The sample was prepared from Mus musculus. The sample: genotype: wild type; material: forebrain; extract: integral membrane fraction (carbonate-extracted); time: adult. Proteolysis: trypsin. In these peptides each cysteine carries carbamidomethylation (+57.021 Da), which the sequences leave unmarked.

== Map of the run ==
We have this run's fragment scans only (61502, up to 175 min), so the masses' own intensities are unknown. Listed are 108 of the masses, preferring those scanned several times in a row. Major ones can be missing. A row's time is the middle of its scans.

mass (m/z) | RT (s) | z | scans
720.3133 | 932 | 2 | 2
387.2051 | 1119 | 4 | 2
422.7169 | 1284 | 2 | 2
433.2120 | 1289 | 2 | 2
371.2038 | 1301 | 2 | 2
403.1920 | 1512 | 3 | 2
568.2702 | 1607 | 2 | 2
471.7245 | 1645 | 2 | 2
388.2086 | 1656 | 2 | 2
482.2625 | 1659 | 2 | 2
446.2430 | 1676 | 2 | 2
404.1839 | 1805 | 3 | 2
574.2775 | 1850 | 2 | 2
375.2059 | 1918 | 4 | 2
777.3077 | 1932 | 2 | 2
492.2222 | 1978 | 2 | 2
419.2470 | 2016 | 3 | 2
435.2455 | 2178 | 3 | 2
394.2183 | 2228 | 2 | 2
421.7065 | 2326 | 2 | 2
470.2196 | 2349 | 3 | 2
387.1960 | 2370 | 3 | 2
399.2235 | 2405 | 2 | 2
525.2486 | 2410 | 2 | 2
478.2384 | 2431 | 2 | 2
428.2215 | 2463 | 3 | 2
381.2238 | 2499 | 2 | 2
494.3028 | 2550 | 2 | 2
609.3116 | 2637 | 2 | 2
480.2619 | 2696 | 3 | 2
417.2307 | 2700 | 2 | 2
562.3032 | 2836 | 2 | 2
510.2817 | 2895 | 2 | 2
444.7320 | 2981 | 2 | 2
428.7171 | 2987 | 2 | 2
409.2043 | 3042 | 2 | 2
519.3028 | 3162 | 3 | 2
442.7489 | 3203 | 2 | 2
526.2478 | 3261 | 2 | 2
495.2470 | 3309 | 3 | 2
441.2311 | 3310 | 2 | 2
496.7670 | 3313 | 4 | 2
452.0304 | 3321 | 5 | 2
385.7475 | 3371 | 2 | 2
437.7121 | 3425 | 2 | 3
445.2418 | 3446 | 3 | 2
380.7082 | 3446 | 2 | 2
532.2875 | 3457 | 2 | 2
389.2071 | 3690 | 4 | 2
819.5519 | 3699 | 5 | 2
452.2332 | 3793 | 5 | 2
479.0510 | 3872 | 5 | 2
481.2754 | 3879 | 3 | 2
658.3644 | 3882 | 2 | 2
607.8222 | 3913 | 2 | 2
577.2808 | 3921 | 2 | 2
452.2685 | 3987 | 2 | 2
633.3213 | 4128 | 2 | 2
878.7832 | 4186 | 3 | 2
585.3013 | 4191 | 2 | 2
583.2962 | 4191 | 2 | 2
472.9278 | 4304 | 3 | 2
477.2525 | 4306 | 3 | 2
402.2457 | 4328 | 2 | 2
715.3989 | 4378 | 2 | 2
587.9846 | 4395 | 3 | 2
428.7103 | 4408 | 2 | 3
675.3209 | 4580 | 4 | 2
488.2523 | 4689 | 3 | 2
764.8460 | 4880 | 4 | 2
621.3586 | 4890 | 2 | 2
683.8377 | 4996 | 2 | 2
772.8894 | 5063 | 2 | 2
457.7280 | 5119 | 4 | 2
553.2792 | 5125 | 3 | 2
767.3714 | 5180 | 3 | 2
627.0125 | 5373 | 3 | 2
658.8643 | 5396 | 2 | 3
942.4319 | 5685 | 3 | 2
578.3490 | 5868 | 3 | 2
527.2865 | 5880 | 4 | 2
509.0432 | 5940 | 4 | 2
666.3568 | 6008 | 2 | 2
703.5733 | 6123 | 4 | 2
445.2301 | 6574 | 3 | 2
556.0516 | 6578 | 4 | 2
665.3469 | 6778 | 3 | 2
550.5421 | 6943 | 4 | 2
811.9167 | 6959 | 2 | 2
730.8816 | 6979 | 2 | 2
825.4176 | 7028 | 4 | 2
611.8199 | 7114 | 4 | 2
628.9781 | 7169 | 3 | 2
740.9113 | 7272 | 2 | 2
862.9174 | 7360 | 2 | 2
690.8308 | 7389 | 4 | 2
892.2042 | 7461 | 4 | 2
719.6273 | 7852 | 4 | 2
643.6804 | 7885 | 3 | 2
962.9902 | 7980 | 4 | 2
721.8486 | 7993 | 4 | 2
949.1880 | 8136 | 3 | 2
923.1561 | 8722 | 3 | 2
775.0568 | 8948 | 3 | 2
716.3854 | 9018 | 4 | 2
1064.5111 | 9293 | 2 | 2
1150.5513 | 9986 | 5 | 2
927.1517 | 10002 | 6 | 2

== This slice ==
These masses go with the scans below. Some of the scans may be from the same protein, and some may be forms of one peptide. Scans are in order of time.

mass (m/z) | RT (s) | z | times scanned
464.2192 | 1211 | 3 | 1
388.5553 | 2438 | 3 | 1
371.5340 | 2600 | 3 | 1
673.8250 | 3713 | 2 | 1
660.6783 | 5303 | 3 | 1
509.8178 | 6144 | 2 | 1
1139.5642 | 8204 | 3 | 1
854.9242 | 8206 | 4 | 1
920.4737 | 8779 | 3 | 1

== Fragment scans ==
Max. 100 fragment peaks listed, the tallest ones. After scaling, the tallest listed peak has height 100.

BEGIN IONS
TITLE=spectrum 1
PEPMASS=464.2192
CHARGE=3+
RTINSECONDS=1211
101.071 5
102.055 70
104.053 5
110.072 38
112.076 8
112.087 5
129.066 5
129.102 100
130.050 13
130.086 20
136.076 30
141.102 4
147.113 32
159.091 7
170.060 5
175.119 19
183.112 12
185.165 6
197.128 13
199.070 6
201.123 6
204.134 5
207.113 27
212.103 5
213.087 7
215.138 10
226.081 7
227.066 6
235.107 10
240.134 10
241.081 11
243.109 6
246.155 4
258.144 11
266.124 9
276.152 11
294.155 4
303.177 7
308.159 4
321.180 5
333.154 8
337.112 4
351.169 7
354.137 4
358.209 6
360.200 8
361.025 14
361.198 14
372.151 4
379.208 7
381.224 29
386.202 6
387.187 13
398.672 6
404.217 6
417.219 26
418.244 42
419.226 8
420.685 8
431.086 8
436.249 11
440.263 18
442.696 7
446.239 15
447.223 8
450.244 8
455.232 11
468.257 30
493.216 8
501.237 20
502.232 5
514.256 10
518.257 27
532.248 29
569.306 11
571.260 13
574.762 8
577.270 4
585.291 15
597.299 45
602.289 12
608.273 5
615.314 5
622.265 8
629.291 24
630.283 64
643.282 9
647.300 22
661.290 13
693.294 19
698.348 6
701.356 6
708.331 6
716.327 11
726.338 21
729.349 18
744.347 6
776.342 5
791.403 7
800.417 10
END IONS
Fragment annotation: 147.113 [y1]; 276.152 [y2]; 404.217 [y3]; 518.257 [y4]; 647.300 [y5]; 776.342 [y6]; 574.762 [y9(2+)]; 615.314 [b5]; 308.159 [b5(2+)]; 744.347 [b6]; 129.102 [y1-H2O]; 130.086 [y1-NH3]; 258.144 [y2-H2O]; 386.202 [y3-H2O]; 387.187 [y3-NH3]; 629.291 [y5-H2O]; 381.224 [b3-H2O]; 468.257 [b4-H2O]; 597.299 [b5-H2O]; 726.338 [b6-H2O]; 102.055 [a1]; 215.138 [a2]; 372.151 [int(ENQ)]; 101.071 [immonium Q]; 112.087 [immonium R-NH3]
Proposed peptides:
1. ELRSEEENQEK, probability 99%
From: Serine/threonine-protein kinase BRSK1 (Brsk1, Q5RJI5)

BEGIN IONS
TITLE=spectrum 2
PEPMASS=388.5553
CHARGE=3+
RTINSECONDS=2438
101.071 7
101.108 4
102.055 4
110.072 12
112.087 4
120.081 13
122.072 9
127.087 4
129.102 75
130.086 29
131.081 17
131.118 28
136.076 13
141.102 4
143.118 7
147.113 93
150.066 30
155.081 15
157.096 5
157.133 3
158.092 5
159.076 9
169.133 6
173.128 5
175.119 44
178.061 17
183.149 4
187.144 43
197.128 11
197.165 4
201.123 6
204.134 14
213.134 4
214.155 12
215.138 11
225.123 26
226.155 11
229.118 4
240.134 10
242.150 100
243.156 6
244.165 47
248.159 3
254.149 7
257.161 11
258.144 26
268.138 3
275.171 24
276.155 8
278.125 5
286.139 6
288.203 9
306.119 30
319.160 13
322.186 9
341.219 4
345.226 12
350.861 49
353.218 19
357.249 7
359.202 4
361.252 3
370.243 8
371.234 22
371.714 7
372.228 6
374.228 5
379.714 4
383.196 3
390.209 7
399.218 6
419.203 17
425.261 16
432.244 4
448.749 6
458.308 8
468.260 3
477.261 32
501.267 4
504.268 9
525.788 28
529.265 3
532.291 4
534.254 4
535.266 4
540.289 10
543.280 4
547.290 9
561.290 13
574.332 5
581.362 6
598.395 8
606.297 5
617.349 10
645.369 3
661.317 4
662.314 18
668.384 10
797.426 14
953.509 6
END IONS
Fragment annotation: 175.119 [y1]; 288.203 [y2]; 425.261 [y3]; 213.134 [y3(2+)]; 540.289 [y4]; 668.384 [y5]; 797.426 [y6]; 399.218 [y6(2+)]; 448.749 [y7(2+)]; 953.509 [y8]; 477.261 [y8(2+)]; 525.788 [y9(2+)]; 350.861 [y9(3+)]; 158.092 [y1-NH3]; 390.209 [y6-H2O(2+)]; 468.260 [y8-H2O(2+)]; 183.149 [a2]; 101.108 [immonium K]; 102.055 [immonium E]; 110.072 [immonium H]; 112.087 [immonium R-NH3]
Proposed peptides:
1. IPGVEKDHLR, probability 99%
From: Palmitoyl thioesterase CPT1C (Cpt1c, Q8BGD5)

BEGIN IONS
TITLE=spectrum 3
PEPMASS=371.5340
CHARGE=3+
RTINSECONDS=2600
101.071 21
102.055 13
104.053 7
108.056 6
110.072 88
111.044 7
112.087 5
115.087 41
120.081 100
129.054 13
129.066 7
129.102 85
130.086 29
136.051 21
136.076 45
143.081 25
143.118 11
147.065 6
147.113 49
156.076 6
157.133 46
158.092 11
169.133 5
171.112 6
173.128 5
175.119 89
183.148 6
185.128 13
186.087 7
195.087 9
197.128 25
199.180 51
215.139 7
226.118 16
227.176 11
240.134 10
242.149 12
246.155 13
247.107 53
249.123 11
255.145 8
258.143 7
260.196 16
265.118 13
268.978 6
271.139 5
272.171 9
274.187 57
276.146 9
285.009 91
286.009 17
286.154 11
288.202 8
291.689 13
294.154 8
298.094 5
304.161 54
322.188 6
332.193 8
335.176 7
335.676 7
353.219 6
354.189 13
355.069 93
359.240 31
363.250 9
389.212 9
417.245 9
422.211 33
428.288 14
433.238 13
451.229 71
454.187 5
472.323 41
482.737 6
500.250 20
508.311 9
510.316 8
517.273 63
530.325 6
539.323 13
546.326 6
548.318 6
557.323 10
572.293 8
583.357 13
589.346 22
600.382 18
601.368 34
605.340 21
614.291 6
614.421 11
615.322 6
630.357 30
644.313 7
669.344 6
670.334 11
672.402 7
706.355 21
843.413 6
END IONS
Fragment annotation: 147.113 [y1]; 332.193 [y3]; 433.238 [y4]; 546.326 [y5]; 706.355 [y6]; 843.413 [y7]; 422.211 [y7(2+)]; 500.250 [y9(2+)]; 171.112 [b2]; 129.102 [y1-H2O]; 130.086 [y1-NH3]; 258.143 [y2-NH3]; 143.118 [a2]; 101.071 [immonium Q]; 110.072 [immonium H]
Proposed peptides:
1. LGVHCITGQK, probability 90%
From: Serine/threonine-protein kinase BRSK1 (Brsk1, Q5RJI5)

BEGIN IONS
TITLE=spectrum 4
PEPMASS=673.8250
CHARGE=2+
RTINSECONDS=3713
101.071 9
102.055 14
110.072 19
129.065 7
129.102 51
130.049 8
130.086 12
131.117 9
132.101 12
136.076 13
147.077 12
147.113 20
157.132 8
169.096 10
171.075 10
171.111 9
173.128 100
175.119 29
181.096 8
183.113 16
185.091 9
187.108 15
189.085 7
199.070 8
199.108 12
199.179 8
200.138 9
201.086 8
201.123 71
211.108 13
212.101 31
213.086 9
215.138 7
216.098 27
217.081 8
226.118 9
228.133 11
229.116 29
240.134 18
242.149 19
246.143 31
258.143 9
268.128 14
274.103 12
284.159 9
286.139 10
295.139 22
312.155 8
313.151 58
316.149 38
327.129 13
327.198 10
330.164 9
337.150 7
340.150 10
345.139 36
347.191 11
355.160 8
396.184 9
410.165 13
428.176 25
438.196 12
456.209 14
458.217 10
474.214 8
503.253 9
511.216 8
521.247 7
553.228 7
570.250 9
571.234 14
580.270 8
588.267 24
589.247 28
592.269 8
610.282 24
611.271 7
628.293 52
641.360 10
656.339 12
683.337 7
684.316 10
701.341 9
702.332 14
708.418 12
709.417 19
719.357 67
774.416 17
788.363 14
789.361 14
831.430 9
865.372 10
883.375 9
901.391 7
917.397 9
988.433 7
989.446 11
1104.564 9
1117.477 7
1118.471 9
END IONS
Fragment annotation: 132.101 [y1]; 246.143 [y2]; 347.191 [y3]; 719.357 [y7]; 201.123 [b2]; 316.149 [b3]; 628.293 [b6]; 228.133 [y2-H2O]; 229.116 [y2-NH3]; 330.164 [y3-NH3]; 701.341 [y7-H2O]; 702.332 [y7-NH3]; 183.113 [b2-H2O]; 610.282 [b6-H2O]; 611.271 [b6-NH3]; 173.128 [a2]; 268.128 [int(PTS-H2O)]; 286.139 [int(PTS)]; 295.139 [int(PNT-H2O)]; 312.155 [int(VDP)]; 313.151 [int(PNT)]; 327.129 [int(DPN)]; 428.176 [int(DPNT)]
Proposed peptides:
1. TVDPNTPTSSTNL, probability 99%
From: Palmitoyl thioesterase CPT1C (Cpt1c, Q8BGD5)

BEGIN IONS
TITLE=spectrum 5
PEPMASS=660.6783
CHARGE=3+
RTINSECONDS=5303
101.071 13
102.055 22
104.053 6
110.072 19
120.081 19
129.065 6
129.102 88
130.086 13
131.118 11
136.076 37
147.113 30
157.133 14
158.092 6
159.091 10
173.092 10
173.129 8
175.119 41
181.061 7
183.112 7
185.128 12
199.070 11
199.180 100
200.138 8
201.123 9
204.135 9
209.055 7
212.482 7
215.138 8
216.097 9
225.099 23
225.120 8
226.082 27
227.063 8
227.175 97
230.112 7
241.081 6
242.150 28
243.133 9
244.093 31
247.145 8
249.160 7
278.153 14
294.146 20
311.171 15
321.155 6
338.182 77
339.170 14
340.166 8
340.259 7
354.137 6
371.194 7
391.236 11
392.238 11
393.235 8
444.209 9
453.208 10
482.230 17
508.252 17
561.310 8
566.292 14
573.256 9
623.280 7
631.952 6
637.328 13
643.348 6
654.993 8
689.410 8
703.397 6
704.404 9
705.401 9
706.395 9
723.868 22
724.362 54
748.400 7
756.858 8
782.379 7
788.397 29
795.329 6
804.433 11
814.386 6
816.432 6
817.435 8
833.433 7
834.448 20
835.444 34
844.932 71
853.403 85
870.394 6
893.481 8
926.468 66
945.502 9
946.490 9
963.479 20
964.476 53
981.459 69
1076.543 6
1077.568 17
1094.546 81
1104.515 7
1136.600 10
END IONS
Fragment annotation: 175.119 [y1]; 508.252 [y4]; 623.280 [y5]; 795.329 [y7]; 1104.515 [y10]; 723.868 [y13(2+)]; 788.397 [y14(2+)]; 844.932 [y15(2+)]; 926.468 [y16(2+)]; 311.171 [b5(2+)]; 158.092 [y1-NH3]; 654.993 [prec-NH3(3+)]; 102.055 [immonium E]; 120.081 [immonium F]; 136.076 [immonium Y]
Proposed peptides:
1. KYLESVRPVLGDDAFDR, probability 99%
From: Palmitoyl thioesterase CPT1C (Cpt1c, Q8BGD5)

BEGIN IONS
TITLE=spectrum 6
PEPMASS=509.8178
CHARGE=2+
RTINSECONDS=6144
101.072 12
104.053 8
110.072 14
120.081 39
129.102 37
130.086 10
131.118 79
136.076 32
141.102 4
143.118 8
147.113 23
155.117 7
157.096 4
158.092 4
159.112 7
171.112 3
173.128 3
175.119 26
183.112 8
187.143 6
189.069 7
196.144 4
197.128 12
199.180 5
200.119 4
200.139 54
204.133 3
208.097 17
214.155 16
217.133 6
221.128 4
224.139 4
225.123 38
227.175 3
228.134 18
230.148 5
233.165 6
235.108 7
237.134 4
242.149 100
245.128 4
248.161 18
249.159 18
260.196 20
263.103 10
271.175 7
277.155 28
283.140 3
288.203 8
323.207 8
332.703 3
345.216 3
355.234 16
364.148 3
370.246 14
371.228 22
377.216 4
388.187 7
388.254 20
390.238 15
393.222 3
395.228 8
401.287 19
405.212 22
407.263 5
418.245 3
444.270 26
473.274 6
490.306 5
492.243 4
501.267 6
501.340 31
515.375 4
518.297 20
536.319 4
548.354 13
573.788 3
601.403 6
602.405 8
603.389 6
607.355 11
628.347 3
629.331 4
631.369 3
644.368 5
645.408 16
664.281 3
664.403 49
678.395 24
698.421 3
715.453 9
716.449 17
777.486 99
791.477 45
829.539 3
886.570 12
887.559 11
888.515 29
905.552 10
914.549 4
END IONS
Fragment annotation: 147.113 [y1]; 260.196 [y2]; 388.254 [y3]; 501.340 [y4]; 664.403 [y5]; 332.703 [y5(2+)]; 777.486 [y6]; 905.552 [y7]; 242.149 [b2]; 355.234 [b3]; 518.297 [b4]; 129.102 [y1-H2O]; 130.086 [y1-NH3]; 370.246 [y3-H2O]; 371.228 [y3-NH3]; 888.515 [y7-NH3]; 224.139 [b2-H2O]; 225.123 [b2-NH3]; 501.267 [b4-NH3]; 214.155 [a2]; 490.306 [a4]; 390.238 [int(LYL)]; 405.212 [int(QLY)]; 101.072 [immonium Q]; 136.076 [immonium Y]
Proposed peptides:
1. LQLYLQLK, probability 99%
From: Palmitoyl thioesterase CPT1C (Cpt1c, Q8BGD5)
Probably co-isolated: GVVHHEKETFLDPFILR, charge 4, m/z 510.03; its peaks: 157.096 [b2]; 175.119 [y1]; 288.203 [y2]; 393.222 [b4]; 401.287 [y3]; 548.354 [y4]; 645.408 [y5]

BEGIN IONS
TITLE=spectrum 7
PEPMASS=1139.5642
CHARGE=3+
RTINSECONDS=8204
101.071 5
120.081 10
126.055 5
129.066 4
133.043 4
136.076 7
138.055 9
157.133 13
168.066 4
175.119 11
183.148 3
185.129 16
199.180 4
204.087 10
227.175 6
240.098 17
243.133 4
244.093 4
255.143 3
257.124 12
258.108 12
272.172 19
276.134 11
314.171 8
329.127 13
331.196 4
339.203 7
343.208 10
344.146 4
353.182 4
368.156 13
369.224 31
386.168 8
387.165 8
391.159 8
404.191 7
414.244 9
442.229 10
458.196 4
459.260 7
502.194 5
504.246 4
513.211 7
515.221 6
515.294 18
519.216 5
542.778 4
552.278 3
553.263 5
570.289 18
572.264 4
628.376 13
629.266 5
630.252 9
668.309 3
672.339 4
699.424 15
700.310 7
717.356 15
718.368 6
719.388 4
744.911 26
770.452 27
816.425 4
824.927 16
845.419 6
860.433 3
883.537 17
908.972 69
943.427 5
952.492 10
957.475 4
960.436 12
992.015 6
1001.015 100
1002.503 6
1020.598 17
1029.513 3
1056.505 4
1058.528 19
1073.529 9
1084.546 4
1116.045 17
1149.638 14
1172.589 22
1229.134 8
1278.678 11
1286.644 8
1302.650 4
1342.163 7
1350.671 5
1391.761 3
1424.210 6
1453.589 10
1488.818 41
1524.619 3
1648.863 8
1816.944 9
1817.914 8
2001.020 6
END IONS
Fragment annotation: 175.119 [y1]; 272.172 [y2]; 343.208 [y3]; 414.244 [y4]; 515.294 [y5]; 628.376 [y6]; 699.424 [y7]; 770.452 [y8]; 883.537 [y9]; 1020.598 [y10]; 1149.638 [y11]; 1278.678 [y12]; 1391.761 [y13]; 1488.818 [y14]; 744.911 [y14(2+)]; 1648.863 [y15]; 824.927 [y15(2+)]; 1816.944 [y17]; 908.972 [y17(2+)]; 952.492 [y18(2+)]; 2001.020 [y19]; 1001.015 [y19(2+)]; 1058.528 [y20(2+)]; 1116.045 [y21(2+)]; 1172.589 [y22(2+)]; 1229.134 [y23(2+)]; 1286.644 [y24(2+)]; 1350.671 [y25(2+)]; 1424.210 [y26(2+)]; 185.129 [b2]; 314.171 [b3]; 442.229 [b4]; 570.289 [b5]; 717.356 [b6]; 845.419 [b7]; 960.436 [b8]; 1073.529 [b9]; 255.143 [y2-NH3]; 816.425 [y15-NH3(2+)]; 992.015 [y19-H2O(2+)]; 1342.163 [y25-NH3(2+)]; 552.278 [b5-H2O]; 553.263 [b5-NH3]; 943.427 [b8-NH3]; 1056.505 [b9-NH3]; 157.133 [a2]; 199.180 [int(IL-CO)]; 227.175 [int(IL)]; 240.098 [int(EQ-H2O)]; 243.133 [int(LE)]; 244.093 [int(QD)]; 257.124 [int(QQ)]; 258.108 [int(EQ)]; 276.134 [int(QF)]; 329.127 [int(PAC)]; 344.146 [int(LDD)]; 353.182 [int(PSPA)]; 368.156 [int(EQQ-H2O)]; 386.168 [int(EQQ)]; 391.159 [int(FQD)]; 404.191 [int(QQF)]; 504.246 [int(FQDI)]; 513.211 [int(PSPAC)]; 519.216 [int(QFQD)]; 668.309 [int(PACPLE)]; 101.071 [immonium Q]; 120.081 [immonium F]; 133.043 [immonium C(cam)]
Proposed peptides:
1. ALEQQFQDILDDPSPACPLEEHLAALTAAPR, probability 99%
From: Palmitoyl thioesterase CPT1C (Cpt1c, Q8BGD5)

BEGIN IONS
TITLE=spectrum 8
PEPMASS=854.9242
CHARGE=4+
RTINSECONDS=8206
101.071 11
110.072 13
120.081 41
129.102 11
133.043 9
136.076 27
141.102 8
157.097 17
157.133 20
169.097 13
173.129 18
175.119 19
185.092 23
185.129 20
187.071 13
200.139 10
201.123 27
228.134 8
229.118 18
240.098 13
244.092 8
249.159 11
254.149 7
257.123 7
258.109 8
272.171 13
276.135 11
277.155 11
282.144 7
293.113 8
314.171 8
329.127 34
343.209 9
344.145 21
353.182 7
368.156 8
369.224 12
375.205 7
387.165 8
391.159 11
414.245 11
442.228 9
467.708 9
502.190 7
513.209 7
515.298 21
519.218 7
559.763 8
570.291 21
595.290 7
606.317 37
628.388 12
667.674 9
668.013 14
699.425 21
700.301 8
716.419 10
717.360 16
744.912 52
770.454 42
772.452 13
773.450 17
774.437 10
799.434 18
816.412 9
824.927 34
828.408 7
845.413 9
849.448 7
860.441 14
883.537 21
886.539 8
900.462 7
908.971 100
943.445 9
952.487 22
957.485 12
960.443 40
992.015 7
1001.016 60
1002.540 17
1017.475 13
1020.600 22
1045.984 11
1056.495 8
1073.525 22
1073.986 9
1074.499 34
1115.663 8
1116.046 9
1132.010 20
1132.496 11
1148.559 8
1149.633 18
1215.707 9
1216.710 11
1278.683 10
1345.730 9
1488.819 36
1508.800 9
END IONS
Same neutral mass as scan 7, at another charge and at about the same time. Shared peaks include that scan's y12, y14, y14(2+), y15(2+), y17(2+), y18(2+), y19(2+) and y21(2+).
Fragment annotation: 175.119 [y1]; 272.171 [y2]; 343.209 [y3]; 414.245 [y4]; 515.298 [y5]; 770.454 [y8]; 883.537 [y9]; 1020.600 [y10]; 1149.633 [y11]; 1278.683 [y12]; 1488.819 [y14]; 744.912 [y14(2+)]; 824.927 [y15(2+)]; 860.441 [y16(2+)]; 908.971 [y17(2+)]; 606.317 [y17(3+)]; 952.487 [y18(2+)]; 1001.016 [y19(2+)]; 667.674 [y19(3+)]; 1116.046 [y21(2+)]; 185.129 [b2]; 314.171 [b3]; 442.228 [b4]; 570.291 [b5]; 717.360 [b6]; 845.413 [b7]; 960.443 [b8]; 1073.525 [b9]; 816.412 [y15-NH3(2+)]; 900.462 [y17-NH3(2+)]; 992.015 [y19-H2O(2+)]; 1056.495 [b9-NH3]; 157.133 [a2]; 141.102 [int(PA-CO)]; 157.097 [int(PS-CO)]; 169.097 [int(PA)]; 185.092 [int(PS)]; 201.123 [int(DI-CO)]; 229.118 [int(DI)]; 240.098 [int(EQ-H2O)]; 244.092 [int(QD)]; 257.123 [int(QQ)]; 258.109 [int(EQ)]; 276.135 [int(QF)]; 282.144 [int(PSP)]; 329.127 [int(PAC)]; 344.145 [int(LDD)]; 353.182 [int(PSPA)]; 391.159 [int(FQD)]; 513.209 [int(PSPAC)]; 519.218 [int(QFQD)]; 101.071 [immonium Q]; 110.072 [immonium H]; 120.081 [immonium F]; 133.043 [immonium C(cam)]; 668.013 [y19(3+) isotope]
Proposed peptides:
1. ALEQQFQDILDDPSPACPLEEHLAALTAAPR, probability 99%
From: Palmitoyl thioesterase CPT1C (Cpt1c, Q8BGD5)

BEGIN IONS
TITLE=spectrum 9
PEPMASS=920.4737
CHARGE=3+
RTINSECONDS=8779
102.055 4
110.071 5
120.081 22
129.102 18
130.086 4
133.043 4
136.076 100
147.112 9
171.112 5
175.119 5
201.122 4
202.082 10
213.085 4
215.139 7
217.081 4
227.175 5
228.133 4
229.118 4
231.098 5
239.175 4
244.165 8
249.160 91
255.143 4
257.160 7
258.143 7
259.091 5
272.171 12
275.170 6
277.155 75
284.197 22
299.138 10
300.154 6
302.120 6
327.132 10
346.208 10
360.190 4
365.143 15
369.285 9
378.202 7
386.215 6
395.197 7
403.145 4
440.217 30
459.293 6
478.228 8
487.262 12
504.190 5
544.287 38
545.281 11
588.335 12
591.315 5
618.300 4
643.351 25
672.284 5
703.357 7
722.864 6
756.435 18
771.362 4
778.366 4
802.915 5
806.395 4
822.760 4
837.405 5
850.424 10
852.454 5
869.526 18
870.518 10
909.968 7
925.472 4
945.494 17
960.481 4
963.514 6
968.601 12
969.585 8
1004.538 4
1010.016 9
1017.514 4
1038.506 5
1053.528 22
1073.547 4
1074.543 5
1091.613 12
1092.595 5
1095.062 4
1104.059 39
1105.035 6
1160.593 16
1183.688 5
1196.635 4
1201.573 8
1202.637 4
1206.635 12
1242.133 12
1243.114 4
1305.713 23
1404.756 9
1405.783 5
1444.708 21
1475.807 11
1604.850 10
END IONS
Fragment annotation: 147.112 [y1]; 275.170 [y2]; 346.208 [y3]; 459.293 [y4]; 588.335 [y5]; 703.357 [y6]; 850.424 [y7]; 963.514 [y8]; 1091.613 [y9]; 1206.635 [y10]; 1305.713 [y11]; 1404.756 [y12]; 1475.807 [y13]; 1604.850 [y14]; 802.915 [y14(2+)]; 852.454 [y15(2+)]; 909.968 [y16(2+)]; 945.494 [y17(2+)]; 1010.016 [y18(2+)]; 1053.528 [y19(2+)]; 1104.059 [y20(2+)]; 1160.593 [y21(2+)]; 1242.133 [y22(2+)]; 277.155 [b2]; 440.217 [b3]; 1243.114 [b22(2+)]; 129.102 [y1-H2O]; 130.086 [y1-NH3]; 257.160 [y2-H2O]; 258.143 [y2-NH3]; 1095.062 [y20-H2O(2+)]; 249.160 [a2]; 171.112 [int(AV)]; 201.122 [int(VE-CO)]; 215.139 [int(LT)]; 217.081 [int(SE)]; 229.118 [int(VE)]; 299.138 [int(YY-CO)]; 300.154 [int(VEA)]; 327.132 [int(YY)]; 360.190 [int(YLT-H2O)]; 378.202 [int(YLT)]; 403.145 [int(SEAD)]; 102.055 [immonium E]; 120.081 [immonium F]; 136.076 [immonium Y]
Proposed peptides:
1. LYYLTSEADVEAVVDKLFDELAQK, probability 99%
From: AFG1-like ATPase (Afg1l, Q3V384)

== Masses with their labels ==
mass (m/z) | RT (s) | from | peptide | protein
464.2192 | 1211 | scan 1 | ELRSEEENQEK | Brsk1
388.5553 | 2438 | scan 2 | IPGVEKDHLR | Cpt1c
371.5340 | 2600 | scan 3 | LGVHCITGQK | Brsk1
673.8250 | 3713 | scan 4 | TVDPNTPTSSTNL | Cpt1c
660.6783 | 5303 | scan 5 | KYLESVRPVLGDDAFDR | Cpt1c
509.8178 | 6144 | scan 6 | LQLYLQLK | Cpt1c
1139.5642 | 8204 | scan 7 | ALEQQFQDILDDPSPACPLEEHLAALTAAPR | Cpt1c
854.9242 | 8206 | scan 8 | ALEQQFQDILDDPSPACPLEEHLAALTAAPR | Cpt1c
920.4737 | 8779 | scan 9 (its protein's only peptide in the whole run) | LYYLTSEADVEAVVDKLFDELAQK | Afg1l (rests on one peptide)

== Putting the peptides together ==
- Scans 1 and 3: 2 peptides of Serine/threonine-protein kinase BRSK1 (Brsk1, Q5RJI5). These scans cover residues 50-59 and 338-348 of its 778 residues.
- Scans 2, 4, 5, 6, 7 and 8: 5 peptides of Palmitoyl thioesterase CPT1C (Cpt1c, Q8BGD5). These scans cover residues 185-201, 217-224, 315-324, 356-386 and 786-798 of its 798 residues.